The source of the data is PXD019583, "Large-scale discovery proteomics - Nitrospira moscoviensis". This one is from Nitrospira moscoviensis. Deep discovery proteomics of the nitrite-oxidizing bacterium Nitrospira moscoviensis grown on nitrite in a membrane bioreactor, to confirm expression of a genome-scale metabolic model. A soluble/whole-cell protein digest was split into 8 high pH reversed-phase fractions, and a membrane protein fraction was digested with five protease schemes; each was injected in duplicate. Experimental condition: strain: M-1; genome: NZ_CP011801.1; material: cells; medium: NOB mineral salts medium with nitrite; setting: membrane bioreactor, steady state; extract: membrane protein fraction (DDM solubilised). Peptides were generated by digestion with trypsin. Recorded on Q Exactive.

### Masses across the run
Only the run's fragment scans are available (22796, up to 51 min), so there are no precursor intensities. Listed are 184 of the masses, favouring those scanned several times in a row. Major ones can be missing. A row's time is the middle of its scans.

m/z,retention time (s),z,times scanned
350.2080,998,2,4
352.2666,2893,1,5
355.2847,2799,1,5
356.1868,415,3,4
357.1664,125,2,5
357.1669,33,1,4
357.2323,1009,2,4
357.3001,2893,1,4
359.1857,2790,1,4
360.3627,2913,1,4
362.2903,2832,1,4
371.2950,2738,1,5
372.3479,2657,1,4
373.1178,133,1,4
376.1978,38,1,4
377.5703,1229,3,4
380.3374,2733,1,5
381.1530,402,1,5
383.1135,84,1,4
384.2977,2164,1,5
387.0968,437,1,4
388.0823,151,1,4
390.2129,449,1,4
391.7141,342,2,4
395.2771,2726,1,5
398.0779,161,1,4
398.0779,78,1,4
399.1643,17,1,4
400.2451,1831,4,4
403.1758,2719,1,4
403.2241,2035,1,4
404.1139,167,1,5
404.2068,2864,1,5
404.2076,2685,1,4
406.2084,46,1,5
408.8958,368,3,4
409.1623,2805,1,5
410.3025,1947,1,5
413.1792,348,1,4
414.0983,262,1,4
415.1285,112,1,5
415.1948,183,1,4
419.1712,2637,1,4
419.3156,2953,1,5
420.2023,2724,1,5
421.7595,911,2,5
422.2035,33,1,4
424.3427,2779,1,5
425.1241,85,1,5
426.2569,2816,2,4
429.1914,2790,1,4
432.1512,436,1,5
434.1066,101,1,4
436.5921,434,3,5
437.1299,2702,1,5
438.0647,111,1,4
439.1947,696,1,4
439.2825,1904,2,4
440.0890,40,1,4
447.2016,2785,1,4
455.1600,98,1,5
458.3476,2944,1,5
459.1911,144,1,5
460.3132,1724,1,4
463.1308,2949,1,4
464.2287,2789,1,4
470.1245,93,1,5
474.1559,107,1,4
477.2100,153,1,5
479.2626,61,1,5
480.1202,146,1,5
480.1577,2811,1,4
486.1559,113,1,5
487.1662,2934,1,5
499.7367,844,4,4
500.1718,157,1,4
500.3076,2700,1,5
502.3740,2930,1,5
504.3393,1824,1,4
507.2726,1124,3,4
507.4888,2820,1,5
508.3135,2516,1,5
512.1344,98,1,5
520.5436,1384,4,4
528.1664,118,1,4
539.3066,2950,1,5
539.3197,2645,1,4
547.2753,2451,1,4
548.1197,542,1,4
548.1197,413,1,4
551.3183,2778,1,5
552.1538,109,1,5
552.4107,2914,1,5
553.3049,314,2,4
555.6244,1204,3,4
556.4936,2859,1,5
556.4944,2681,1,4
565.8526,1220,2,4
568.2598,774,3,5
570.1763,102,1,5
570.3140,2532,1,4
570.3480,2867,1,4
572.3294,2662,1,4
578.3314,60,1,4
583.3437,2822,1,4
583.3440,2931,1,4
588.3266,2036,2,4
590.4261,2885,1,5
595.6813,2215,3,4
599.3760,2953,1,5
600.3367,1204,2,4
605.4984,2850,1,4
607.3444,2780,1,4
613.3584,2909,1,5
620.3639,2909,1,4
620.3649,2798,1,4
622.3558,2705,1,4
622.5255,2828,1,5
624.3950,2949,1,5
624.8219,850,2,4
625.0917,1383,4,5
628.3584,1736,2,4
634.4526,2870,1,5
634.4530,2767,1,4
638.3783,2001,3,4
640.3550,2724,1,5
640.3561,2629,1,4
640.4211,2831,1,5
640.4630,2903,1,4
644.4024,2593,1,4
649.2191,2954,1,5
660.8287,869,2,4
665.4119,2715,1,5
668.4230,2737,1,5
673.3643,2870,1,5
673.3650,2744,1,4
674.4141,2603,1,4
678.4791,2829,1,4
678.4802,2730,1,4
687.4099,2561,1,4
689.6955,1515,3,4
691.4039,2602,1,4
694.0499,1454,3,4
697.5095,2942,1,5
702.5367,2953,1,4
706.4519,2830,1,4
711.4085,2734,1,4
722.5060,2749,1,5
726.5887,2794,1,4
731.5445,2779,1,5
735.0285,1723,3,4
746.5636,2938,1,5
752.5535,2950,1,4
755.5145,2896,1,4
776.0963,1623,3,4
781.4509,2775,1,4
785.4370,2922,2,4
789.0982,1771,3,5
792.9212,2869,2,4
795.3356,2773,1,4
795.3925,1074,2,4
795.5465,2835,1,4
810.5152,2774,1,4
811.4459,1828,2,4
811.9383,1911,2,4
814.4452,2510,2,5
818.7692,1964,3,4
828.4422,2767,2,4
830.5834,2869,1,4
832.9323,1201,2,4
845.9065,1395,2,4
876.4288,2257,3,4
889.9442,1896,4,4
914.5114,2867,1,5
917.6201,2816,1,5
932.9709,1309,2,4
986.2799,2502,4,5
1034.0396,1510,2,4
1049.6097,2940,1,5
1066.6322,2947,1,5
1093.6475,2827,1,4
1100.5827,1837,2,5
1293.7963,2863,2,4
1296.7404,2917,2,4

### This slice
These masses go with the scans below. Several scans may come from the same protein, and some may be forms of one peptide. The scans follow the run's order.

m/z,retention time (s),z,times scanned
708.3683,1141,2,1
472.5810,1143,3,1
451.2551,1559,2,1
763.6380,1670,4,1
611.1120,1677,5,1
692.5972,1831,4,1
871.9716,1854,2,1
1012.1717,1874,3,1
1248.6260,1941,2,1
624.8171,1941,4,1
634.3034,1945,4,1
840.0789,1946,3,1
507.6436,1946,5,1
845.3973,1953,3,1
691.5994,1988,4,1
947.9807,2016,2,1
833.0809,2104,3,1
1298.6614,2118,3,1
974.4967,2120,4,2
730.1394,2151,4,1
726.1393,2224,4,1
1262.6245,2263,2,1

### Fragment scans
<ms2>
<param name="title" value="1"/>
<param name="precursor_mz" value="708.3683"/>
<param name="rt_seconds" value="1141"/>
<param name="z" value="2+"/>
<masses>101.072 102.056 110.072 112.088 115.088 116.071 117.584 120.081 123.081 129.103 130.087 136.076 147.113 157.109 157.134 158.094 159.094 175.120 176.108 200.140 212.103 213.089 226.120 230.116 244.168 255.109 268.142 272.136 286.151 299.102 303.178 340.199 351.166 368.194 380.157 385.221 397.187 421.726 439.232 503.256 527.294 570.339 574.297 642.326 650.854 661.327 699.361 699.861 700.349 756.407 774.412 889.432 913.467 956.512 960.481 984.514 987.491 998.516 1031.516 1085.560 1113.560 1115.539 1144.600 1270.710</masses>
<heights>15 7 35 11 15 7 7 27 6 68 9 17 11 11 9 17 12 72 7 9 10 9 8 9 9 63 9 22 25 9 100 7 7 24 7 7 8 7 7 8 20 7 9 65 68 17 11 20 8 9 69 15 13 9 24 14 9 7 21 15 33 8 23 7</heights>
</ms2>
Candidates:
#1 DRLAADLSAAEQR | 0.99
Fragment annotation:
* 175.12 = y1
* 303.18 = y2
* 503.26 = y4
* 574.30 = y5
* 661.33 = y6
* 774.41 = y7
* 889.43 = y8
* 960.48 = y9
* 1031.52 = y10
* 1144.60 = y11
* 650.85 = y12++
* 272.14 = b2
* 385.22 = b3
* 527.29 = b5
* 642.33 = b6
* 421.73 = b8++
* 984.51 = b10
* 1113.56 = b11
* 157.11 = y1-H2O
* 158.09 = y1-NH3
* 286.15 = y2-NH3
* 756.41 = y7-H2O
* 255.11 = b2-NH3
* 368.19 = b3-NH3
* 439.23 = b4-NH3
* 1085.56 = a11
* 699.36 = prec-H2O++
* 699.86 = prec-NH3++
* 212.10 = int(SAA-H2O)
* 230.12 = int(SAA)
* 101.07 = imm. Q
* 102.06 = imm. E
* 112.09 = imm. R-NH3

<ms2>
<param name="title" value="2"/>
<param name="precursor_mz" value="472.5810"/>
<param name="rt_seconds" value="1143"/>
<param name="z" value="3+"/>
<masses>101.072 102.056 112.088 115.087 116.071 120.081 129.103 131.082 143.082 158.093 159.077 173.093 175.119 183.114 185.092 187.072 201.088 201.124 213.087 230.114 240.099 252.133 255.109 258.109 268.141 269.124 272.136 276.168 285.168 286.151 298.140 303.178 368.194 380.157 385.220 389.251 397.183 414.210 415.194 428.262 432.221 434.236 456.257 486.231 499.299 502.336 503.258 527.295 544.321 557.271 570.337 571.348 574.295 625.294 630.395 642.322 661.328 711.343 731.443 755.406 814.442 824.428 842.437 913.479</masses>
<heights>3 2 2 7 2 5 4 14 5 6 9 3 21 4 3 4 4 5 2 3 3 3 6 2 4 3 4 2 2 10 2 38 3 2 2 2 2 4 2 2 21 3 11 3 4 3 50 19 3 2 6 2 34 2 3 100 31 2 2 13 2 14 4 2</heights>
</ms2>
Same neutral mass as scan 1, in a different charge state and at about the same time. Shared peaks include that scan's b3, b5, b6, y1, y2, y4, y5 and y6.
Candidates:
#1 DRLAADLSAAEQR | 0.99
Fragment annotation:
* 175.12 = y1
* 303.18 = y2
* 432.22 = y3
* 503.26 = y4
* 252.13 = y4++
* 574.30 = y5
* 661.33 = y6
* 434.24 = y12+++
* 272.14 = b2
* 385.22 = b3
* 456.26 = b4
* 527.30 = b5
* 642.32 = b6
* 755.41 = b7
* 842.44 = b8
* 913.48 = b9
* 158.09 = y1-NH3
* 285.17 = y2-H2O
* 286.15 = y2-NH3
* 414.21 = y3-H2O
* 415.19 = y3-NH3
* 486.23 = y4-NH3
* 255.11 = b2-NH3
* 368.19 = b3-NH3
* 625.29 = b6-NH3
* 824.43 = b8-H2O
* 428.26 = a4
* 499.30 = a5
* 814.44 = a8
* 115.09 = int(AA-CO)
* 131.08 = int(SA-CO)
* 143.08 = int(AA)
* 159.08 = int(SA)
* 173.09 = int(AE-CO)
* 183.11 = int(LS-H2O)
* 187.07 = int(AD)
* 201.09 = int(AE)
* 201.12 = int(LS)
* 230.11 = int(SAA)
* 240.10 = int(EQ-H2O)
* 258.11 = int(EQ)
* 101.07 = imm. Q
* 102.06 = imm. E
* 112.09 = imm. R-NH3

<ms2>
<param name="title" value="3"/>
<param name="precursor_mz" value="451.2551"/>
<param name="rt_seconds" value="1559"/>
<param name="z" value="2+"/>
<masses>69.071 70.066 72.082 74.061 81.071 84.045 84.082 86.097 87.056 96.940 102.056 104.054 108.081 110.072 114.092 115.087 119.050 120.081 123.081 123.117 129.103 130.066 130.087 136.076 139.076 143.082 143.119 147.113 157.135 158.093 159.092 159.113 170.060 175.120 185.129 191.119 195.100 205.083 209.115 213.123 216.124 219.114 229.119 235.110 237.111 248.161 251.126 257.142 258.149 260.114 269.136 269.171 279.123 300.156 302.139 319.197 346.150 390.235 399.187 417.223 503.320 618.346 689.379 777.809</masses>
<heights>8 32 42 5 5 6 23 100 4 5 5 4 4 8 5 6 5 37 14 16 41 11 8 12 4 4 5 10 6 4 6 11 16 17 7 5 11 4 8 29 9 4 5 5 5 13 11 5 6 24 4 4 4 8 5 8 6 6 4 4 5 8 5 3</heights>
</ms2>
Candidates:
#1 (+27.99)-LAADLAATK | 0.90
Fragment annotation:
* 147.11 = y1
* 248.16 = y2
* 319.20 = y3
* 390.24 = y4
* 503.32 = y5
* 618.35 = y6
* 689.38 = y7
* 213.12 = b2
* 399.19 = b4
* 129.10 = y1-H2O
* 130.09 = y1-NH3
* 114.09 = a1
* 185.13 = a2
* 300.16 = int(ADL)
* 74.06 = imm. T
* 84.08 = imm. K-NH3
* 86.10 = imm. L/I

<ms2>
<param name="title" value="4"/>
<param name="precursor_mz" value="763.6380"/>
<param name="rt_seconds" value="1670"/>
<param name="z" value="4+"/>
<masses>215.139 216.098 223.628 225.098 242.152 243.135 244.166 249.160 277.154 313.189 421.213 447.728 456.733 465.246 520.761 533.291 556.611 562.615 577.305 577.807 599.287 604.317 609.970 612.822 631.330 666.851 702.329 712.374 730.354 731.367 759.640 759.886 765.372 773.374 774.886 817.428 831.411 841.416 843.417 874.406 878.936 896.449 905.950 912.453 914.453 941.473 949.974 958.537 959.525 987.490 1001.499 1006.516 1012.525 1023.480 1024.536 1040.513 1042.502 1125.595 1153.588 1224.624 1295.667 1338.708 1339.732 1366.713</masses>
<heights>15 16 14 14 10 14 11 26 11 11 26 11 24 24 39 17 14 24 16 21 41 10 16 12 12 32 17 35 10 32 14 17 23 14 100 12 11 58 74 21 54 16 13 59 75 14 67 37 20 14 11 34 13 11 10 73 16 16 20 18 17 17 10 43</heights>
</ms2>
Candidates:
#1 QRNAELEAQLAAAHSEASGLLTASGERDR | 0.95
Fragment annotation:
* 223.63 = y3++
* 631.33 = y12++
* 666.85 = y13++
* 731.37 = y14++
* 774.89 = y15++
* 843.42 = y16++
* 562.62 = y16+++
* 878.94 = y17++
* 914.45 = y18++
* 609.97 = y18+++
* 949.97 = y19++
* 1006.52 = y20++
* 599.29 = b5
* 712.37 = b6
* 841.42 = b7
* 421.21 = b7++
* 912.45 = b8
* 456.73 = b8++
* 1040.51 = b9
* 520.76 = b9++
* 1153.59 = b10
* 577.31 = b10++
* 1224.62 = b11
* 612.82 = b11++
* 1295.67 = b12
* 1366.71 = b13
* 874.41 = y8-NH3
* 987.49 = y9-NH3
* 905.95 = y18-NH3++
* 447.73 = b8-H2O++
* 1023.48 = b9-NH3
* 604.32 = b11-NH3++
* 1012.53 = a9
* 1338.71 = a13
* 215.14 = int(LT)
* 216.10 = int(ASG)
* 225.10 = int(HS)
* 242.15 = int(QL)
* 243.14 = int(EL)
* 313.19 = int(AQL)
* 577.81 = b10++ 13C

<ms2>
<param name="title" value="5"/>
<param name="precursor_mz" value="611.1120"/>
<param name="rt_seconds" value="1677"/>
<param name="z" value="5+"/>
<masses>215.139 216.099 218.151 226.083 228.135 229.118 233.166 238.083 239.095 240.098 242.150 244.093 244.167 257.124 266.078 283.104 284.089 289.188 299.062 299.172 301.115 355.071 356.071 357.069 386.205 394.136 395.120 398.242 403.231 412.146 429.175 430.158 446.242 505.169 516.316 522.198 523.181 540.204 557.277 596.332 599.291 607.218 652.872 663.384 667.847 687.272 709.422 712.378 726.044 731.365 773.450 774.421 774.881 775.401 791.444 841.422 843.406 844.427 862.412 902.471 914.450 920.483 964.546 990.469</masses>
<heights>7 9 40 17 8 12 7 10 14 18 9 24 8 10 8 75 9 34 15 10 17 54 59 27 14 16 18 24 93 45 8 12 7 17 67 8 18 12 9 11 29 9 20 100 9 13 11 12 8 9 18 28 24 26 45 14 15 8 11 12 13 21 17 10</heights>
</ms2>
Same neutral mass as scan 4, in a different charge state and at about the same time. Recurring here: scan 4's b5, b6, b7, y14++, y15++, y16++ and y18++.
Candidates:
#1 QRNAELEAQLAAAHSEASGLLTASGERDR | 0.90
Fragment annotation:
* 446.24 = y3
* 731.37 = y14++
* 774.88 = y15++
* 843.41 = y16++
* 914.45 = y18++
* 599.29 = b5
* 712.38 = b6
* 841.42 = b7
* 557.28 = y4-H2O

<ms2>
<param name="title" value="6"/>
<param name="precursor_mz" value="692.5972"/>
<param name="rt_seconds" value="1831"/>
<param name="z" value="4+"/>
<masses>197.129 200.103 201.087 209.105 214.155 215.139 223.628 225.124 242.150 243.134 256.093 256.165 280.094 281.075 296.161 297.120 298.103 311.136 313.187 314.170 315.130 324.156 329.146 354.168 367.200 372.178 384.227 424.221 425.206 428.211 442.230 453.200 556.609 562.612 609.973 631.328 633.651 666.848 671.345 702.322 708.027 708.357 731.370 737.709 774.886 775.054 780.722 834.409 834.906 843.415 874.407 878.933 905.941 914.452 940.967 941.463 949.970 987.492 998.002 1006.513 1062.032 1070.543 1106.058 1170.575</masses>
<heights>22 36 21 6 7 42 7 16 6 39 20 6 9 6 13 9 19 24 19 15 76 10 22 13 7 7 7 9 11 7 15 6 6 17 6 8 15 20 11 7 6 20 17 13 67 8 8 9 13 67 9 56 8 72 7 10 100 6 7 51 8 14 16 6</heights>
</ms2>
Relative to scan 4, the neutral mass is about 284.16 Da lighter. Shared peaks include that scan's y15++, y16++, y16+++, y17++, y18++, y18+++, y19++ and y20++. Shifted by that mass: scan 4's b5 to 315.13 (b3 here), b6 to 428.21 (b4 here).
Candidates:
#1 NAELEAQLAAAHSEASGLLTASGERDR | 0.99
Fragment annotation:
* 223.63 = y3++
* 631.33 = y12++
* 666.85 = y13++
* 731.37 = y14++
* 774.89 = y15++
* 843.42 = y16++
* 562.61 = y16+++
* 878.93 = y17++
* 914.45 = y18++
* 609.97 = y18+++
* 949.97 = y19++
* 633.65 = y19+++
* 1006.51 = y20++
* 671.35 = y20+++
* 1070.54 = y21++
* 1106.06 = y22++
* 737.71 = y22+++
* 1170.58 = y23++
* 780.72 = y23+++
* 315.13 = b3
* 428.21 = b4
* 702.32 = y6-NH3
* 874.41 = y8-NH3
* 987.49 = y9-NH3
* 834.41 = y16-H2O++
* 834.91 = y16-NH3++
* 905.94 = y18-NH3++
* 940.97 = y19-H2O++
* 941.46 = y19-NH3++
* 998.00 = y20-NH3++
* 1062.03 = y21-NH3++
* 297.12 = b3-H2O
* 298.10 = b3-NH3
* 197.13 = int(LT-H2O)
* 200.10 = int(AQ)
* 201.09 = int(AE)
* 209.11 = int(AH)
* 214.16 = int(QL-CO)
* 215.14 = int(LT)
* 225.12 = int(EL-H2O)
* 242.15 = int(QL)
* 243.13 = int(EL)
* 256.17 = int(LAA)
* 296.16 = int(AEL-H2O)
* 311.14 = int(EAQ-H2O)
* 313.19 = int(AQL)
* 314.17 = int(AEL)
* 329.15 = int(EAQ)
* 354.17 = int(ELE-H2O)
* 372.18 = int(ELE)
* 384.23 = int(AQLA)
* 442.23 = int(LEAQ)

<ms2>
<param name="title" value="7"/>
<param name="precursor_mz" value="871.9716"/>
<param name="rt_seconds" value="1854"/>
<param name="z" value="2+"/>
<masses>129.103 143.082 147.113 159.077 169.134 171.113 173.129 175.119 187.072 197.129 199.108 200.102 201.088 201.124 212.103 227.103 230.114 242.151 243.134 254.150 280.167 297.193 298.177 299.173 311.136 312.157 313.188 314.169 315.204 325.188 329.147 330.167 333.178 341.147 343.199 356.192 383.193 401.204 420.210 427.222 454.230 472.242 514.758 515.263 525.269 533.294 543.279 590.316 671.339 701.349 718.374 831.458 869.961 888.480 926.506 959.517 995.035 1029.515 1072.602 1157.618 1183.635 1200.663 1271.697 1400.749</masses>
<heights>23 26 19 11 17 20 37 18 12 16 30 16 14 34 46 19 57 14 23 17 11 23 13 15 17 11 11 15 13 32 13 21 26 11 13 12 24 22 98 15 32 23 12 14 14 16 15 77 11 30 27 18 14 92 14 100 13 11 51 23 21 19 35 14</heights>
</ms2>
Candidates:
#1 AASLEAQLAGLQGISGEK | 0.99
Fragment annotation:
* 147.11 = y1
* 333.18 = y3
* 420.21 = y4
* 533.29 = y5
* 590.32 = y6
* 718.37 = y7
* 831.46 = y8
* 888.48 = y9
* 959.52 = y10
* 1072.60 = y11
* 1200.66 = y12
* 1271.70 = y13
* 1400.75 = y14
* 143.08 = b2
* 230.11 = b3
* 343.20 = b4
* 472.24 = b5
* 543.28 = b6
* 671.34 = b7
* 129.10 = y1-H2O
* 701.35 = y7-NH3
* 1183.64 = y12-NH3
* 212.10 = b3-H2O
* 325.19 = b4-H2O
* 454.23 = b5-H2O
* 525.27 = b6-H2O
* 315.20 = a4
* 159.08 = int(AS)
* 171.11 = int(GL)
* 173.13 = int(SL-CO)
* 187.07 = int(GE)
* 200.10 = int(AQ)
* 201.09 = int(EA)
* 201.12 = int(SL)
* 242.15 = int(QL)
* 243.13 = int(LE)
* 299.17 = int(GLQ)
* 311.14 = int(EAQ-H2O)
* 312.16 = int(SLE-H2O)
* 313.19 = int(AQL)
* 314.17 = int(LEA)
* 329.15 = int(EAQ)
* 330.17 = int(SLE)
* 356.19 = int(GLQG)
* 401.20 = int(ASLE)

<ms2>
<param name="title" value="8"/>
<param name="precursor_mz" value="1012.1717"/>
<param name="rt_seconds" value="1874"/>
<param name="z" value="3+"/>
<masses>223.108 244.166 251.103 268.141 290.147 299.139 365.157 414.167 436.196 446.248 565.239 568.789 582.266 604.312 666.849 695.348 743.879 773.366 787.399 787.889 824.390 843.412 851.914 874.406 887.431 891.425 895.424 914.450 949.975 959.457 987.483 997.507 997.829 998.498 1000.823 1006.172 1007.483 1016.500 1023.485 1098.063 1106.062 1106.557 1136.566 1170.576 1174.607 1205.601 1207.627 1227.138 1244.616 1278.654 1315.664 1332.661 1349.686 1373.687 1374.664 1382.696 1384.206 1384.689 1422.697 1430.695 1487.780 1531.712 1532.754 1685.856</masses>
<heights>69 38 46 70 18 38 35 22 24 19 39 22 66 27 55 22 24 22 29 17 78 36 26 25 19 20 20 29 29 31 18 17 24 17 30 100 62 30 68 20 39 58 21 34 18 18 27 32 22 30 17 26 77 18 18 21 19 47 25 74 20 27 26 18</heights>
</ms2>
Relative to scan 4, the neutral mass is about 17.03 Da lighter. The peaks in common include that scan's y13++, y16++, y18++ and y19++. Shifted by that mass: scan 4's b5 to 582.27, b6 to 695.35, b7 to 824.39, b8 to 895.42, b9 to 1023.49.
Candidates:
#1 (-17.03)-QRNAELEAQLAAAHSEASGLLTASGERDR | 0.99
Fragment annotation:
* 290.15 = y2
* 446.25 = y3
* 891.43 = y8
* 1174.61 = y11
* 1332.66 = y13
* 666.85 = y13++
* 843.41 = y16++
* 914.45 = y18++
* 949.98 = y19++
* 1106.06 = y22++
* 1170.58 = y23++
* 1227.14 = y24++
* 1384.21 = y27++
* 268.14 = b2
* 582.27 = b5
* 695.35 = b6
* 824.39 = b7
* 895.42 = b8
* 1023.49 = b9
* 1136.57 = b10
* 568.79 = b10++
* 1207.63 = b11
* 604.31 = b11++
* 1278.65 = b12
* 1349.69 = b13
* 743.88 = b14++
* 787.40 = b15++
* 851.91 = b16++
* 887.43 = b17++
* 959.46 = b19++
* 1430.70 = b28++
* 773.37 = y7-NH3
* 874.41 = y8-NH3
* 987.48 = y9-NH3
* 1244.62 = y12-NH3
* 1315.66 = y13-NH3
* 1531.71 = y15-NH3
* 997.51 = y20-H2O++
* 365.16 = b3-NH3
* 436.20 = b4-NH3
* 565.24 = b5-NH3
* 1007.48 = b20-NH3++
* 1006.17 = prec-H2O+++
* 1106.56 = y22++ 13C

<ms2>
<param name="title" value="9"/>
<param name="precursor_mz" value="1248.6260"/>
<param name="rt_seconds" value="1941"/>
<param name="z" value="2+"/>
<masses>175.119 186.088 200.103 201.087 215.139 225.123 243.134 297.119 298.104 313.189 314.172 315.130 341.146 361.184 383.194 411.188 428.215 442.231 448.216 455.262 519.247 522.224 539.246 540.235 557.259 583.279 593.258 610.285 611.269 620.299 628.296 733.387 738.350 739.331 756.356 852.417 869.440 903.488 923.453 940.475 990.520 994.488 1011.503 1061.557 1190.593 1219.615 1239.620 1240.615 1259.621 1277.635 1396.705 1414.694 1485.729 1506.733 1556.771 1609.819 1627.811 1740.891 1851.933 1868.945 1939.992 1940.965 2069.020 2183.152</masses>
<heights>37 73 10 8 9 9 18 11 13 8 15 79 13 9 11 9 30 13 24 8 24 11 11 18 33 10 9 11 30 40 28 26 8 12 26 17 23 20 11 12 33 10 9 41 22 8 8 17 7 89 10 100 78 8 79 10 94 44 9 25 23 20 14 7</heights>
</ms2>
Candidates:
#1 NAELEAQLAAAHSEASGLLTASGER | 0.99
Fragment annotation:
* 175.12 = y1
* 361.18 = y3
* 448.22 = y4
* 519.25 = y5
* 620.30 = y6
* 733.39 = y7
* 903.49 = y9
* 990.52 = y10
* 1061.56 = y11
* 1190.59 = y12
* 1277.64 = y13
* 1414.69 = y14
* 1485.73 = y15
* 1556.77 = y16
* 1627.81 = y17
* 1740.89 = y18
* 1868.95 = y19
* 1939.99 = y20
* 2069.02 = y21
* 186.09 = b2
* 315.13 = b3
* 428.22 = b4
* 557.26 = b5
* 628.30 = b6
* 756.36 = b7
* 869.44 = b8
* 940.48 = b9
* 1011.50 = b10
* 1219.62 = b12
* 1506.73 = b15
* 1259.62 = y13-H2O
* 1396.71 = y14-H2O
* 1609.82 = y17-H2O
* 1851.93 = y19-NH3
* 297.12 = b3-H2O
* 298.10 = b3-NH3
* 411.19 = b4-NH3
* 539.25 = b5-H2O
* 540.24 = b5-NH3
* 610.29 = b6-H2O
* 611.27 = b6-NH3
* 738.35 = b7-H2O
* 739.33 = b7-NH3
* 852.42 = b8-NH3
* 923.45 = b9-NH3
* 994.49 = b10-NH3
* 1239.62 = prec-H2O++
* 200.10 = int(AQ)
* 201.09 = int(AE)
* 215.14 = int(LT)
* 225.12 = int(EL-H2O)
* 243.13 = int(EL)
* 313.19 = int(AQL)
* 314.17 = int(AEL)
* 442.23 = int(LEAQ)

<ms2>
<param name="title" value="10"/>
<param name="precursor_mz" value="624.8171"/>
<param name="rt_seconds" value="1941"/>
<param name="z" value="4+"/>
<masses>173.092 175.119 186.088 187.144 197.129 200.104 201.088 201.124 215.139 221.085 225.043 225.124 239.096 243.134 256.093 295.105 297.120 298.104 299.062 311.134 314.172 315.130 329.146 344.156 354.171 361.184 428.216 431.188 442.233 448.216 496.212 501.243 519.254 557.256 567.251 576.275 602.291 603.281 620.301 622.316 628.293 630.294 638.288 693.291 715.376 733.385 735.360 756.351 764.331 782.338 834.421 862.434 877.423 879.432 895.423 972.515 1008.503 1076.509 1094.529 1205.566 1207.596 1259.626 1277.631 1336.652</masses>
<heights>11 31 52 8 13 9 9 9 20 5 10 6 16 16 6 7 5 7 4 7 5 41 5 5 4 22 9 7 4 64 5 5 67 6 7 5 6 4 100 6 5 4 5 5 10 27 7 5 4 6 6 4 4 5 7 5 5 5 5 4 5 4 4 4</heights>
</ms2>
Same neutral mass as scan 9, at another charge and at about the same time. Shared peaks include that scan's b7, y1, y3, y4, y5, y6, y7 and y13.
Candidates:
#1 NAELEAQLAAAHSEASGLLTASGER | 0.99
Fragment annotation:
* 175.12 = y1
* 361.18 = y3
* 448.22 = y4
* 519.25 = y5
* 620.30 = y6
* 733.39 = y7
* 1277.63 = y13
* 186.09 = b2
* 315.13 = b3
* 428.22 = b4
* 557.26 = b5
* 628.29 = b6
* 756.35 = b7
* 344.16 = y3-NH3
* 431.19 = y4-NH3
* 501.24 = y5-H2O
* 602.29 = y6-H2O
* 603.28 = y6-NH3
* 715.38 = y7-H2O
* 972.52 = y10-H2O
* 1259.63 = y13-H2O
* 862.43 = y18-NH3++
* 297.12 = b3-H2O
* 298.10 = b3-NH3
* 173.09 = int(TA)
* 187.14 = int(LT-CO)
* 197.13 = int(LT-H2O)
* 200.10 = int(AQ)
* 201.09 = int(AE)
* 215.14 = int(LT)
* 225.12 = int(EL-H2O)
* 243.13 = int(EL)
* 311.13 = int(EAQ-H2O)
* 314.17 = int(AEL)
* 329.15 = int(EAQ)
* 442.23 = int(LEAQ)

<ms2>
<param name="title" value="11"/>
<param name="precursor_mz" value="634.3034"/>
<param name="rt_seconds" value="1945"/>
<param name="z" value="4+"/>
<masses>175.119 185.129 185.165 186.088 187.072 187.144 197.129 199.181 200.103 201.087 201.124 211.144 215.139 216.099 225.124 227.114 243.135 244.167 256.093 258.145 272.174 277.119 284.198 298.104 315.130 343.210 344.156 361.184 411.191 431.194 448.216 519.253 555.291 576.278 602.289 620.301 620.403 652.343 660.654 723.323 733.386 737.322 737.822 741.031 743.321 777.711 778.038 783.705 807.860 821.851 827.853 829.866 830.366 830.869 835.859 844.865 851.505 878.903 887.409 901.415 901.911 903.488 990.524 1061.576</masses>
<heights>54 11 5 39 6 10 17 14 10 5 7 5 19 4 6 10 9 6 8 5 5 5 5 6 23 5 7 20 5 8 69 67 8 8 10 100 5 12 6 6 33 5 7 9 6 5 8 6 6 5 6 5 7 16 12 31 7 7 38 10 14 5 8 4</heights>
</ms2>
Compared with scan 10, this peptide measures about 37.95 Da heavier. The peaks in common include that scan's b2, b3, y1, y3, y4, y5, y6 and y7.
Candidates:
#1 NAELEAQLAAAHSEASGLLTASGER with a calcium ion in place of two protons (+37.947 Da) (unlocalised) | 0.90
Fragment annotation:
* 175.12 = y1
* 361.18 = y3
* 448.22 = y4
* 519.25 = y5
* 620.30 = y6
* 733.39 = y7
* 903.49 = y9
* 990.52 = y10
* 783.71 = y23+++
* 186.09 = b2
* 315.13 = b3
* 737.32 = b14++
* 844.87 = b17++
* 901.42 = b18++
* 344.16 = y3-NH3
* 431.19 = y4-NH3
* 216.10 = y4-NH3++
* 602.29 = y6-H2O
* 298.10 = b3-NH3
* 411.19 = b4-NH3
* 835.86 = b17-H2O++
* 185.13 = int(LA)
* 187.07 = int(GE)
* 187.14 = int(LT-CO)
* 197.13 = int(LT-H2O)
* 200.10 = int(AQ)
* 201.09 = int(AE)
* 215.14 = int(LT)
* 225.12 = int(EL-H2O)
* 243.14 = int(EL)
* 258.15 = int(SGL)
* 284.20 = int(GLL)
* 737.82 = b14++ 13C
* 901.91 = b18++ 13C

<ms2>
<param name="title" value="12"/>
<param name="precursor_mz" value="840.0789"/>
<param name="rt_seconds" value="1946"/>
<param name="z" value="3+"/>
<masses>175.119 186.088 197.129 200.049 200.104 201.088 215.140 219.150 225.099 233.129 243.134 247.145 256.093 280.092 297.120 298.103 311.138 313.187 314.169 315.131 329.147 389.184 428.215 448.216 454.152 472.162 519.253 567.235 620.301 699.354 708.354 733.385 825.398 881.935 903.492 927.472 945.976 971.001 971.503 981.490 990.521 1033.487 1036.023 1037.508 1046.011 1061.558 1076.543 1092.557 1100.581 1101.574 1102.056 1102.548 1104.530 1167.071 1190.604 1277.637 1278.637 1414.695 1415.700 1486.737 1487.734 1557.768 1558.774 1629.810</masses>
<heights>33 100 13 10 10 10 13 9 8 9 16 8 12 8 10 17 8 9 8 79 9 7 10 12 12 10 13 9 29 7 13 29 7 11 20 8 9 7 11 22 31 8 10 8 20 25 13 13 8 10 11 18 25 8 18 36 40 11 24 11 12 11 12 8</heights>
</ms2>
Candidates: none found

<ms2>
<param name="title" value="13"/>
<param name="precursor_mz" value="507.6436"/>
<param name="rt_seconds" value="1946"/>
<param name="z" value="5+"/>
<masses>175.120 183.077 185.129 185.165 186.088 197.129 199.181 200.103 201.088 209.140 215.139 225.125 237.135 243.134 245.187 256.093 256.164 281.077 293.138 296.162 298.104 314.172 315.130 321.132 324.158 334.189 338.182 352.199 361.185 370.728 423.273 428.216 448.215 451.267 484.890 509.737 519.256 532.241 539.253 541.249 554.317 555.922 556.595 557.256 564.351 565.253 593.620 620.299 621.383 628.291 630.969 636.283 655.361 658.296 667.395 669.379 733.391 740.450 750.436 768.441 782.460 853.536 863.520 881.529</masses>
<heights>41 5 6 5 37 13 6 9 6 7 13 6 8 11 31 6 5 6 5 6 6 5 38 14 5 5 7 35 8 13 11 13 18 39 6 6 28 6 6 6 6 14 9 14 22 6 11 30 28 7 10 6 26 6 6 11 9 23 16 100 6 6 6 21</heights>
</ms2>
The same neutral mass as scan 11, at another charge and at about the same time. A modification may sit on another residue here, which would move the fragments between the two sites. Recurring here: that scan's b2, b3, y1, y3, y4, y5, y6 and y7.
Candidates:
#1 NAELEAQLAAAHSEASGLLTASGER plus a calcium ion in place of two protons (+37.947 Da), site not determined | 0.90
Fragment annotation:
* 175.12 = y1
* 361.19 = y3
* 448.22 = y4
* 519.26 = y5
* 620.30 = y6
* 733.39 = y7
* 658.30 = y13++
* 484.89 = y14+++
* 532.24 = y16+++
* 555.92 = y17+++
* 593.62 = y18+++
* 186.09 = b2
* 315.13 = b3
* 428.22 = b4
* 557.26 = b5
* 628.29 = b6
* 298.10 = b3-NH3
* 539.25 = b5-H2O
* 256.16 = int(LAA)
* 296.16 = int(AEL-H2O)
* 314.17 = int(AEL)

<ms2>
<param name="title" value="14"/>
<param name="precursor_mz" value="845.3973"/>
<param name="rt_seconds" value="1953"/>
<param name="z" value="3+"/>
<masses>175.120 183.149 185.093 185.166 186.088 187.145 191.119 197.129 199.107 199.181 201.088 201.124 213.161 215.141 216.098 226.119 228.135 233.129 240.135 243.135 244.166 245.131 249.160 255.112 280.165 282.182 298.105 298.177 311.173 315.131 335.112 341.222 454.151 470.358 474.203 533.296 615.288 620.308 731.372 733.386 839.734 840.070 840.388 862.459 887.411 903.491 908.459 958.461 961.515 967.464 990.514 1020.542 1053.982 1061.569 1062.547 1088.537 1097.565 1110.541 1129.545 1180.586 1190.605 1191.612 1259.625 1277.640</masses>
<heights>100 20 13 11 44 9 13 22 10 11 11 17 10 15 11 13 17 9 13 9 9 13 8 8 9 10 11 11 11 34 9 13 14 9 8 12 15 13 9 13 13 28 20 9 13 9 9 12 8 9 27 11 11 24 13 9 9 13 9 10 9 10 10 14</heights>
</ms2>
Candidates:
#1 NAELEAQLAAAHSEASGLLTASGER + a calcium ion in place of two protons (+37.947 Da) (site open) | 0.40
#2 something else | 0.60
Fragment annotation:
* 175.12 = y1
* 620.31 = y6
* 733.39 = y7
* 903.49 = y9
* 990.51 = y10
* 1061.57 = y11
* 1190.61 = y12
* 1277.64 = y13
* 1053.98 = y21++
* 1110.54 = y22++
* 186.09 = b2
* 315.13 = b3
* 216.10 = y4-NH3++
* 1259.63 = y13-H2O
* 298.11 = b3-NH3
* 839.73 = prec-NH3+++
* 840.07 = prec-NH3+++ 13C
* 1191.61 = y12 13C

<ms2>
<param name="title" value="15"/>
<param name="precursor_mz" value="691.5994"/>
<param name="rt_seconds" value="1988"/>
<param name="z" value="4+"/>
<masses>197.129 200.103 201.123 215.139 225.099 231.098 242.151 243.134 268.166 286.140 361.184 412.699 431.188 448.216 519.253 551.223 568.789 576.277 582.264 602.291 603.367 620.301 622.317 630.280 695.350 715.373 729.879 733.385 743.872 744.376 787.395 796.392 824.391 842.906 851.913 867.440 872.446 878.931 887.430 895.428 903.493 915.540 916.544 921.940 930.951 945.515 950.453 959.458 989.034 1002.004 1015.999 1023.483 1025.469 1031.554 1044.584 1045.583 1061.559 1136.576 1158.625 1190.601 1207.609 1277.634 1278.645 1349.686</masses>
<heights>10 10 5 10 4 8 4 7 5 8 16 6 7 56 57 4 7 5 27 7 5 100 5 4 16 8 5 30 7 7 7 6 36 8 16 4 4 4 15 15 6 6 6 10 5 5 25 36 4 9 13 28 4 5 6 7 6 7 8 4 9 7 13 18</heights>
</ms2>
Relative to scan 8, this peptide measures about 271.12 Da lighter. Recurring here: that scan's b11, b12, b13, b14++, b15++, b16++, b17++ and b19++. Moved by the same mass: that scan's y8 to 620.30 (y6 here), y11 to 903.49 (y9 here), y13 to 1061.56 (y11 here).
Candidates:
#1 (-17.03)-QRNAELEAQLAAAHSEASGLLTASGER | 0.99
Fragment annotation:
* 361.18 = y3
* 448.22 = y4
* 519.25 = y5
* 620.30 = y6
* 733.39 = y7
* 903.49 = y9
* 1061.56 = y11
* 1190.60 = y12
* 1277.63 = y13
* 582.26 = b5
* 695.35 = b6
* 824.39 = b7
* 412.70 = b7++
* 895.43 = b8
* 1023.48 = b9
* 1136.58 = b10
* 568.79 = b10++
* 1207.61 = b11
* 1278.65 = b12
* 1349.69 = b13
* 743.87 = b14++
* 787.40 = b15++
* 851.91 = b16++
* 887.43 = b17++
* 930.95 = b18++
* 959.46 = b19++
* 1016.00 = b20++
* 431.19 = y4-NH3
* 602.29 = y6-H2O
* 842.91 = b16-H2O++
* 921.94 = b18-H2O++
* 950.45 = b19-H2O++
* 796.39 = a7
* 197.13 = int(LT-H2O)
* 200.10 = int(AQ)
* 215.14 = int(LT)
* 225.10 = int(HS)
* 242.15 = int(QL)
* 243.13 = int(EL)
* 744.38 = b14++ 13C

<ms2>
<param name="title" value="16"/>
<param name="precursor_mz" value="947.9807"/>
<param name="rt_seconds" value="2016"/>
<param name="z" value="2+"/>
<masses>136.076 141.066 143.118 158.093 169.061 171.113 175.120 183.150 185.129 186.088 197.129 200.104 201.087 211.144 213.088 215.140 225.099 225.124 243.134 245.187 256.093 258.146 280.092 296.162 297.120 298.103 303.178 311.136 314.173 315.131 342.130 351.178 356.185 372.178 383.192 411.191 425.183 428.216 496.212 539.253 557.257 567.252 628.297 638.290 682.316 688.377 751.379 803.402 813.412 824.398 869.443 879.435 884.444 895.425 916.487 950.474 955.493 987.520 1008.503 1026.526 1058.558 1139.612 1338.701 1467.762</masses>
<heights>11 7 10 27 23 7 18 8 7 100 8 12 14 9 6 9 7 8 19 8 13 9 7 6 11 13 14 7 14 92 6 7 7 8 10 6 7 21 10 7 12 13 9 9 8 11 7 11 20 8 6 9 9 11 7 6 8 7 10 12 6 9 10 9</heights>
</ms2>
Against scan 9, the neutral mass is about 601.29 Da lighter. Shared peaks include scan 9's b2, b3, b4, b5, b6 and b8. Moved by the same mass: that scan's y14 to 813.41 (y8 here), y15 to 884.44 (y9 here), y16 to 955.49 (y10 here), y17 to 1026.53 (y11 here), y18 to 1139.61 (y12 here).
Candidates:
#1 NAELEAQLAAAHSEASGLL | 0.99
Fragment annotation:
* 245.19 = y2
* 813.41 = y8
* 884.44 = y9
* 955.49 = y10
* 1026.53 = y11
* 1139.61 = y12
* 1338.70 = y14
* 1467.76 = y15
* 186.09 = b2
* 315.13 = b3
* 428.22 = b4
* 557.26 = b5
* 628.30 = b6
* 869.44 = b8
* 1008.50 = y11-H2O
* 169.06 = b2-NH3
* 297.12 = b3-H2O
* 298.10 = b3-NH3
* 411.19 = b4-NH3
* 539.25 = b5-H2O
* 158.09 = a2
* 143.12 = int(GL-CO)
* 171.11 = int(GL)
* 185.13 = int(LA)
* 200.10 = int(AQ)
* 201.09 = int(AE)
* 215.14 = int(EL-CO)
* 225.10 = int(HS)
* 225.12 = int(EL-H2O)
* 243.13 = int(EL)
* 258.15 = int(SGL)
* 296.16 = int(AEL-H2O)
* 314.17 = int(AEL)
* 351.18 = int(AAAH)
* 372.18 = int(ELE)

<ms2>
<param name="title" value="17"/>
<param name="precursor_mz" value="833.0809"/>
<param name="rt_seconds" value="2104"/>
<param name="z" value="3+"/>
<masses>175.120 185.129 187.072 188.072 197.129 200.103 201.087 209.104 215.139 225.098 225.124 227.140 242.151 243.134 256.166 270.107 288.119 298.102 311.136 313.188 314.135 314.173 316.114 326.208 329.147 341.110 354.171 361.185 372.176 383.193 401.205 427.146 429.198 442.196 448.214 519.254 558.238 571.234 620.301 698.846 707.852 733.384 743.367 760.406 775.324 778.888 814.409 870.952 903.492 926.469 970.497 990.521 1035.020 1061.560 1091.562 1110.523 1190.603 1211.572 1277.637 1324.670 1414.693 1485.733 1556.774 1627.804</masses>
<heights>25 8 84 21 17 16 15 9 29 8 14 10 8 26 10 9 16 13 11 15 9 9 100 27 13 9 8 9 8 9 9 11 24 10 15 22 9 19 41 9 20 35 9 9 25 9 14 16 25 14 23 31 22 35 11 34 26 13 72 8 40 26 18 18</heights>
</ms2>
Against scan 10, this peptide measures about 0.98 Da heavier. Recurring here: scan 10's y1, y3, y4, y5, y6, y7 and y13. Shifted by that mass: scan 10's b2 to 187.07, b3 to 316.11, b4 to 429.20, b5 to 558.24.
Candidates:
#1 N(+0.98)AELEAQLAAAHSEASGLLTASGER | 0.95
Fragment annotation:
* 175.12 = y1
* 361.19 = y3
* 448.21 = y4
* 519.25 = y5
* 620.30 = y6
* 733.38 = y7
* 903.49 = y9
* 990.52 = y10
* 1061.56 = y11
* 1190.60 = y12
* 1277.64 = y13
* 1414.69 = y14
* 707.85 = y14++
* 1485.73 = y15
* 743.37 = y15++
* 1556.77 = y16
* 778.89 = y16++
* 1627.80 = y17
* 814.41 = y17++
* 870.95 = y18++
* 970.50 = y20++
* 1035.02 = y21++
* 1091.56 = y22++
* 187.07 = b2
* 316.11 = b3
* 429.20 = b4
* 558.24 = b5
* 698.85 = y14-H2O++
* 926.47 = y19-NH3++
* 298.10 = b3-H2O
* 288.12 = a3
* 401.21 = a4
* 185.13 = int(LA)
* 197.13 = int(LT-H2O)
* 200.10 = int(AQ)
* 201.09 = int(AE)
* 209.10 = int(AH)
* 215.14 = int(LT)
* 225.10 = int(HS)
* 225.12 = int(EL-H2O)
* 242.15 = int(QL)
* 243.13 = int(EL)
* 256.17 = int(LAA)
* 311.14 = int(EAQ-H2O)
* 313.19 = int(AQL)
* 314.17 = int(AEL)
* 329.15 = int(EAQ)
* 372.18 = int(ELE)

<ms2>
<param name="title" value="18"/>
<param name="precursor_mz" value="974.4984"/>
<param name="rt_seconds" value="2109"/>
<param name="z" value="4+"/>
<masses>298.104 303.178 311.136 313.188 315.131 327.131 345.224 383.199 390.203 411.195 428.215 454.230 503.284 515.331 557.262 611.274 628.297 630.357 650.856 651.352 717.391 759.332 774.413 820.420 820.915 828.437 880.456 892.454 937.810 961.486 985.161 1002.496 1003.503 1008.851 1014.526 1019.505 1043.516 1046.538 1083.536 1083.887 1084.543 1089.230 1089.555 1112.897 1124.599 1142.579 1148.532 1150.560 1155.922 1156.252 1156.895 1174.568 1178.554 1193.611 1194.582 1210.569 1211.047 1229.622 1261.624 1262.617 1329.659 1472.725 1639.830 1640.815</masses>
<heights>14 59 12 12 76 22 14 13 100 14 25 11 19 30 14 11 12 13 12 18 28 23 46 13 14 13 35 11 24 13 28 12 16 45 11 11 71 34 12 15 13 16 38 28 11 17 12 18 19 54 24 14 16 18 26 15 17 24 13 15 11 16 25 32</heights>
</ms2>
Candidates:
#1 NAELEAQLAAAHSEASGLLTASGERDRLAADLSAAEQR with an M+2 precursor | 0.85
#2 NAELEAQ(+0.98)LAAAHSEASGLLTASGERDRLAADLSAAEQR with an M+1 precursor | 0.05
Either deamidation, or the instrument picked a heavier isotope.
Fragment annotation under the best match:
* 303.18 = y2
* 774.41 = y7
* 650.86 = y12++
* 1229.62 = y24++
* 937.81 = y27+++
* 961.49 = y28+++
* 985.16 = y29+++
* 1008.85 = y30+++
* 1046.54 = y31+++
* 1089.23 = y32+++
* 1112.90 = y33+++
* 1155.92 = y34+++
* 1193.61 = y35+++
* 315.13 = b3
* 428.22 = b4
* 557.26 = b5
* 628.30 = b6
* 298.10 = b3-NH3
* 411.20 = b4-NH3
* 611.27 = b6-NH3
* 313.19 = int(AQL)
* 651.35 = y12++ 13C
* 1089.56 = y32+++ 13C
* 1156.25 = y34+++ 13C

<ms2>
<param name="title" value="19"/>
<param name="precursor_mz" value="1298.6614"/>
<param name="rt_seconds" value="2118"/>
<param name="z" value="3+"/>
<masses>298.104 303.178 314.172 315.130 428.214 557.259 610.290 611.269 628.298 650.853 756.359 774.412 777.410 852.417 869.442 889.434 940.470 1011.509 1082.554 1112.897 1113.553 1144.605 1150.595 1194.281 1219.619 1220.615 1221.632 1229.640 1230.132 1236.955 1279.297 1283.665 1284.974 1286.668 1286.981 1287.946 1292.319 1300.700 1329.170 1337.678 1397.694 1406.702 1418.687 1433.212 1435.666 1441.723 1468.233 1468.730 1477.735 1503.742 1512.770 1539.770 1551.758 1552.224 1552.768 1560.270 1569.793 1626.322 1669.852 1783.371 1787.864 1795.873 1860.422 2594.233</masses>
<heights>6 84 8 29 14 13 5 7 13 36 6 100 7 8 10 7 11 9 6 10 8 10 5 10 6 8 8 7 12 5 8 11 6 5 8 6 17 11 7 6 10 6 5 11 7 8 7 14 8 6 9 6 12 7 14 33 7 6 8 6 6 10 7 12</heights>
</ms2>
Candidates:
#1 NAELEAQLAAAHSEASGLLTASGERDRLAADLSAAEQR with an M+1 precursor | 0.90
Fragment annotation:
* 303.18 = y2
* 774.41 = y7
* 889.43 = y8
* 1144.61 = y11
* 1300.70 = y12
* 650.85 = y12++
* 1150.60 = y22++
* 1229.64 = y24++
* 1337.68 = y26++
* 1441.72 = y28++
* 1512.77 = y30++
* 315.13 = b3
* 428.21 = b4
* 557.26 = b5
* 628.30 = b6
* 756.36 = b7
* 869.44 = b8
* 940.47 = b9
* 1011.51 = b10
* 1082.55 = b11
* 1219.62 = b12
* 1435.67 = b14
* 1560.27 = b31++
* 1795.87 = b36++
* 1283.67 = y12-NH3
* 1397.69 = y13-H2O
* 777.41 = y14-H2O++
* 1220.62 = y24-H2O++
* 1329.17 = y26-NH3++
* 1433.21 = y28-NH3++
* 1468.23 = y29-H2O++
* 1468.73 = y29-NH3++
* 1503.74 = y30-H2O++
* 298.10 = b3-NH3
* 610.29 = b6-H2O
* 611.27 = b6-NH3
* 852.42 = b8-NH3
* 1551.76 = b31-NH3++
* 1292.32 = prec-H2O+++
* 314.17 = int(AEL)
* 1230.13 = y24++ 13C

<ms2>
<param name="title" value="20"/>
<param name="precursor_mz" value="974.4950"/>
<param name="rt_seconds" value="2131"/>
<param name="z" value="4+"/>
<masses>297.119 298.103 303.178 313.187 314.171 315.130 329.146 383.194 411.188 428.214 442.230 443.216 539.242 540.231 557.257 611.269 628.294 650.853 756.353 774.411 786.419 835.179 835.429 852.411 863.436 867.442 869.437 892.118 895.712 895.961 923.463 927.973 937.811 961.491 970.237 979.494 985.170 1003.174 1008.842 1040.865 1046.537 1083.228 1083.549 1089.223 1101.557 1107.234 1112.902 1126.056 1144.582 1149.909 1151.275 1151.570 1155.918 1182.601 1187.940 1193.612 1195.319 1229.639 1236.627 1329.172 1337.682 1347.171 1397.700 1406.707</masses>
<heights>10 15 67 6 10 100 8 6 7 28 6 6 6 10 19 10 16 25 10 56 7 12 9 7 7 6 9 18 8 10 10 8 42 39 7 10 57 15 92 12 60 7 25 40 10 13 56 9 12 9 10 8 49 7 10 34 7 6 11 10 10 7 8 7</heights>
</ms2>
Candidates:
#1 NAELEAQLAAAHSEASGLLTASGERDRLAADLSAAEQR with an M+2 precursor | 0.90
Fragment annotation:
* 303.18 = y2
* 774.41 = y7
* 650.85 = y12++
* 786.42 = y14++
* 1229.64 = y24++
* 1337.68 = y26++
* 892.12 = y26+++
* 937.81 = y27+++
* 961.49 = y28+++
* 985.17 = y29+++
* 1008.84 = y30+++
* 1046.54 = y31+++
* 1089.22 = y32+++
* 1112.90 = y33+++
* 1155.92 = y34+++
* 1193.61 = y35+++
* 1236.63 = y36+++
* 315.13 = b3
* 428.21 = b4
* 557.26 = b5
* 628.29 = b6
* 756.35 = b7
* 869.44 = b8
* 1329.17 = y26-NH3++
* 297.12 = b3-H2O
* 298.10 = b3-NH3
* 411.19 = b4-NH3
* 539.24 = b5-H2O
* 540.23 = b5-NH3
* 611.27 = b6-NH3
* 852.41 = b8-NH3
* 313.19 = int(AQL)
* 314.17 = int(AEL)
* 329.15 = int(EAQ)
* 442.23 = int(LEAQ)
* 443.22 = int(AELE)

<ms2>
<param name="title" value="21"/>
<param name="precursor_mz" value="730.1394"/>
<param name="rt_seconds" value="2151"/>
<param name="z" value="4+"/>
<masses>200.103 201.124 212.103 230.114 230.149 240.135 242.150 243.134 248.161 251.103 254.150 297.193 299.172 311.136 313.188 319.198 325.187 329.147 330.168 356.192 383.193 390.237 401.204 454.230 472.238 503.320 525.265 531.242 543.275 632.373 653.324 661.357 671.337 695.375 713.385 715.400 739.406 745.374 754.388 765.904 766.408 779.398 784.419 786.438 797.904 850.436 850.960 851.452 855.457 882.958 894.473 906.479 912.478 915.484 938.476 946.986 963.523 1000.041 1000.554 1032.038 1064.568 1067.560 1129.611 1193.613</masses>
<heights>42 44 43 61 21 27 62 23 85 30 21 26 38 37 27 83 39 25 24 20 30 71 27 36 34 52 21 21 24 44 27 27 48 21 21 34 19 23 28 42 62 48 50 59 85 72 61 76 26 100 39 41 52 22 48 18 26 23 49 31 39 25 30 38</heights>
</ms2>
Against scan 7, the neutral mass is about 1174.60 Da heavier. Shared peaks include that scan's b3, b5, b6 and b7.
Candidates:
#1 AASLEAQLAGLQGISGEKETLAM(+15.99)ELAATK | 0.99
Fragment annotation:
* 248.16 = y2
* 319.20 = y3
* 390.24 = y4
* 503.32 = y5
* 779.40 = y7
* 850.44 = y8
* 963.52 = y9
* 1064.57 = y10
* 1193.61 = y11
* 661.36 = y12++
* 754.39 = y14++
* 797.90 = y15++
* 882.96 = y17++
* 946.99 = y18++
* 1032.04 = y20++
* 1067.56 = y21++
* 230.11 = b3
* 472.24 = b5
* 543.28 = b6
* 671.34 = b7
* 784.42 = b8
* 855.46 = b9
* 912.48 = b10
* 230.15 = y2-H2O
* 715.40 = y7-CH4SO
* 786.44 = y8-CH4SO
* 1129.61 = y11-CH4SO
* 765.90 = y15-CH4SO++
* 850.96 = y17-CH4SO++
* 938.48 = y18-NH3++
* 1000.04 = y20-CH4SO++
* 212.10 = b3-H2O
* 325.19 = b4-H2O
* 454.23 = b5-H2O
* 525.27 = b6-H2O
* 653.32 = b7-H2O
* 766.41 = b8-H2O
* 894.47 = b10-H2O
* 200.10 = int(AQ)
* 201.12 = int(SL)
* 242.15 = int(QL)
* 243.13 = int(LE)
* 299.17 = int(GLQ)
* 311.14 = int(EAQ-H2O)
* 313.19 = int(AQL)
* 329.15 = int(EAQ)
* 330.17 = int(SLE)
* 356.19 = int(GLQG)
* 401.20 = int(ASLE)

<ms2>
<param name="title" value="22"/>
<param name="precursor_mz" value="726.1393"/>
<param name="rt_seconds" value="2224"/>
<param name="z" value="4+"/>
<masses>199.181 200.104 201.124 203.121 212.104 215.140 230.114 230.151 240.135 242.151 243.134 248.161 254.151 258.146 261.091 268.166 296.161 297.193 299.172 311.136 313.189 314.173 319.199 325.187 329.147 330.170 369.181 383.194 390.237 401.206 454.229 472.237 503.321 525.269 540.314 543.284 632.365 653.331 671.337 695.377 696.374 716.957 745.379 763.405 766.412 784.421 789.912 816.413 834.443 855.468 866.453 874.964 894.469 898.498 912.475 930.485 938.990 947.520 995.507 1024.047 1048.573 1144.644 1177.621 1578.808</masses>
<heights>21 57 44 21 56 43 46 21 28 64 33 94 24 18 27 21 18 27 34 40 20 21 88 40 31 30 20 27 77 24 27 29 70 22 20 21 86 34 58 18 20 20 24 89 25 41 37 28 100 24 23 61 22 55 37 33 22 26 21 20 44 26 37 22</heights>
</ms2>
Compared with scan 21, this peptide measures about 16.00 Da lighter. The peaks in common include that scan's b7, b8, b9, b10, y2, y3, y4 and y5. Moved by the same mass: that scan's y7 to 763.41, y8 to 834.44, y9 to 947.52, y10 to 1048.57, y11 to 1177.62.
Candidates:
#1 AASLEAQLAGLQGISGEKETLAMELAATK | 0.99
Fragment annotation:
* 248.16 = y2
* 319.20 = y3
* 390.24 = y4
* 503.32 = y5
* 632.37 = y6
* 763.41 = y7
* 834.44 = y8
* 947.52 = y9
* 1048.57 = y10
* 1177.62 = y11
* 1578.81 = y15
* 789.91 = y15++
* 874.96 = y17++
* 938.99 = y18++
* 1024.05 = y20++
* 230.11 = b3
* 472.24 = b5
* 543.28 = b6
* 671.34 = b7
* 784.42 = b8
* 855.47 = b9
* 912.48 = b10
* 230.15 = y2-H2O
* 866.45 = y17-NH3++
* 212.10 = b3-H2O
* 325.19 = b4-H2O
* 454.23 = b5-H2O
* 525.27 = b6-H2O
* 653.33 = b7-H2O
* 766.41 = b8-H2O
* 894.47 = b10-H2O
* 200.10 = int(AQ)
* 201.12 = int(SL)
* 215.14 = int(TL)
* 240.14 = int(EK-H2O)
* 242.15 = int(QL)
* 243.13 = int(LE)
* 258.15 = int(EK)
* 261.09 = int(ME)
* 296.16 = int(LEA-H2O)
* 299.17 = int(GLQ)
* 311.14 = int(EAQ-H2O)
* 313.19 = int(AQL)
* 314.17 = int(LEA)
* 329.15 = int(EAQ)
* 330.17 = int(SLE)
* 401.21 = int(ASLE)

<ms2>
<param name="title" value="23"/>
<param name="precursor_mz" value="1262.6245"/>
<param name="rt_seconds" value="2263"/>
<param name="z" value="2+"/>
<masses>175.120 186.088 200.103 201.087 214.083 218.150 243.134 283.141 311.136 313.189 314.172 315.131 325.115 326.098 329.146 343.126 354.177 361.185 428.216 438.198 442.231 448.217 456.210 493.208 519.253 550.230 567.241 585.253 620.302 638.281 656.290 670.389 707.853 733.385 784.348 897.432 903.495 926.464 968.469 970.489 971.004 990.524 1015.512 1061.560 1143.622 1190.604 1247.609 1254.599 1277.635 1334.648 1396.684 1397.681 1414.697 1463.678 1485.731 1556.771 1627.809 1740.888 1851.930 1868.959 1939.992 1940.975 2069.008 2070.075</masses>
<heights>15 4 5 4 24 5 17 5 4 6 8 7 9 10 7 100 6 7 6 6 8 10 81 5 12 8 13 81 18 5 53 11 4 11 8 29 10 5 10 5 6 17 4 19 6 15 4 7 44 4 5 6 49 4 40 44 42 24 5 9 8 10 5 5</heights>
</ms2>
Compared with scan 10, the neutral mass is about 28.00 Da heavier. Recurring here: that scan's y1, y3, y4, y5, y6, y7 and y13. Moved by the same mass: that scan's b2 to 214.08, b3 to 343.13, b4 to 456.21, b5 to 585.25, b6 to 656.29.
Candidates:
#1 (+27.99)-NAELEAQLAAAHSEASGLLTASGER | 0.90
Fragment annotation:
* 175.12 = y1
* 361.19 = y3
* 448.22 = y4
* 519.25 = y5
* 620.30 = y6
* 733.39 = y7
* 903.50 = y9
* 990.52 = y10
* 1061.56 = y11
* 1190.60 = y12
* 1277.64 = y13
* 1414.70 = y14
* 707.85 = y14++
* 1485.73 = y15
* 1556.77 = y16
* 1627.81 = y17
* 1740.89 = y18
* 1868.96 = y19
* 1939.99 = y20
* 970.49 = y20++
* 214.08 = b2
* 343.13 = b3
* 456.21 = b4
* 585.25 = b5
* 656.29 = b6
* 784.35 = b7
* 897.43 = b8
* 968.47 = b9
* 1247.61 = b12
* 1334.65 = b13
* 1463.68 = b14
* 1396.68 = y14-H2O
* 1397.68 = y14-NH3
* 1851.93 = y19-NH3
* 926.46 = y19-NH3++
* 325.12 = b3-H2O
* 326.10 = b3-NH3
* 438.20 = b4-H2O
* 567.24 = b5-H2O
* 638.28 = b6-H2O
* 186.09 = a2
* 315.13 = a3
* 428.22 = a4
* 200.10 = int(AQ)
* 201.09 = int(AE)
* 243.13 = int(EL)
* 311.14 = int(EAQ-H2O)
* 313.19 = int(AQL)
* 314.17 = int(AEL)
* 329.15 = int(EAQ)
* 442.23 = int(LEAQ)

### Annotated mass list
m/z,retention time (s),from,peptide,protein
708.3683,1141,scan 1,DRLAADLSAAEQR,"Putative Outer membrane protein, OmpA/MotB family (A0A0K2G6R5)"
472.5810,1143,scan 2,DRLAADLSAAEQR,"Putative Outer membrane protein, OmpA/MotB family (A0A0K2G6R5)"
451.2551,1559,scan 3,(+27.99)-LAADLAATK,"Putative Outer membrane protein, OmpA/MotB family (A0A0K2G6R5)"
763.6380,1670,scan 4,QRNAELEAQLAAAHSEASGLLTASGERDR,"Putative Outer membrane protein, OmpA/MotB family (A0A0K2G6R5)"
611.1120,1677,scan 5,QRNAELEAQLAAAHSEASGLLTASGERDR,"Putative Outer membrane protein, OmpA/MotB family (A0A0K2G6R5)"
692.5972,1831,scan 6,NAELEAQLAAAHSEASGLLTASGERDR,"Putative Outer membrane protein, OmpA/MotB family (A0A0K2G6R5)"
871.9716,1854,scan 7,AASLEAQLAGLQGISGEK,"Putative Outer membrane protein, OmpA/MotB family (A0A0K2G6R5)"
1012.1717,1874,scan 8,(-17.03)-QRNAELEAQLAAAHSEASGLLTASGERDR,"Putative Outer membrane protein, OmpA/MotB family (A0A0K2G6R5)"
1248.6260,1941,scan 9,NAELEAQLAAAHSEASGLLTASGER,"Putative Outer membrane protein, OmpA/MotB family (A0A0K2G6R5)"
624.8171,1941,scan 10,NAELEAQLAAAHSEASGLLTASGER,"Putative Outer membrane protein, OmpA/MotB family (A0A0K2G6R5)"
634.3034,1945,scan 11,NAELEAQLAAAHSEASGLLTASGER with a calcium ion in place of two protons (+37.947 Da); the site is not settled,"Putative Outer membrane protein, OmpA/MotB family (A0A0K2G6R5)"
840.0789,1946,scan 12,no label,-
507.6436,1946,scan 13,"NAELEAQLAAAHSEASGLLTASGER, carrying a calcium ion in place of two protons (+37.947 Da) at an undetermined site","Putative Outer membrane protein, OmpA/MotB family (A0A0K2G6R5)"
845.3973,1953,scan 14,"NAELEAQLAAAHSEASGLLTASGER plus a calcium ion in place of two protons (+37.947 Da), site not determined (only a guess)","Putative Outer membrane protein, OmpA/MotB family (A0A0K2G6R5), if the peptide is right"
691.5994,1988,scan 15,(-17.03)-QRNAELEAQLAAAHSEASGLLTASGER,"Putative Outer membrane protein, OmpA/MotB family (A0A0K2G6R5)"
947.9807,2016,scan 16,NAELEAQLAAAHSEASGLL,"Putative Outer membrane protein, OmpA/MotB family (A0A0K2G6R5)"
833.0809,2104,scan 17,N(+0.98)AELEAQLAAAHSEASGLLTASGER,"Putative Outer membrane protein, OmpA/MotB family (A0A0K2G6R5)"
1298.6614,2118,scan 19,NAELEAQLAAAHSEASGLLTASGERDRLAADLSAAEQR with an M+1 precursor,"Putative Outer membrane protein, OmpA/MotB family (A0A0K2G6R5)"
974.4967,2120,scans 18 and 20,NAELEAQLAAAHSEASGLLTASGERDRLAADLSAAEQR with an M+2 precursor,"Putative Outer membrane protein, OmpA/MotB family (A0A0K2G6R5)"
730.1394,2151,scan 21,AASLEAQLAGLQGISGEKETLAM(+15.99)ELAATK,"Putative Outer membrane protein, OmpA/MotB family (A0A0K2G6R5)"
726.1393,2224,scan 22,AASLEAQLAGLQGISGEKETLAMELAATK,"Putative Outer membrane protein, OmpA/MotB family (A0A0K2G6R5)"
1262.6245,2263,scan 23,(+27.99)-NAELEAQLAAAHSEASGLLTASGER,"Putative Outer membrane protein, OmpA/MotB family (A0A0K2G6R5)"

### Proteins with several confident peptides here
- Scans 1, 2, 3, 4, 5, 6, 7, 8, 9, 10, 11, 13, 15, 16, 17, 18, 19, 20, 21, 22 and 23: 10 peptides of Putative Outer membrane protein, OmpA/MotB family (NITMOv2_0198, A0A0K2G6R5). These scans cover residues 161-238 of its 415 residues. Scan 14 may belong here too.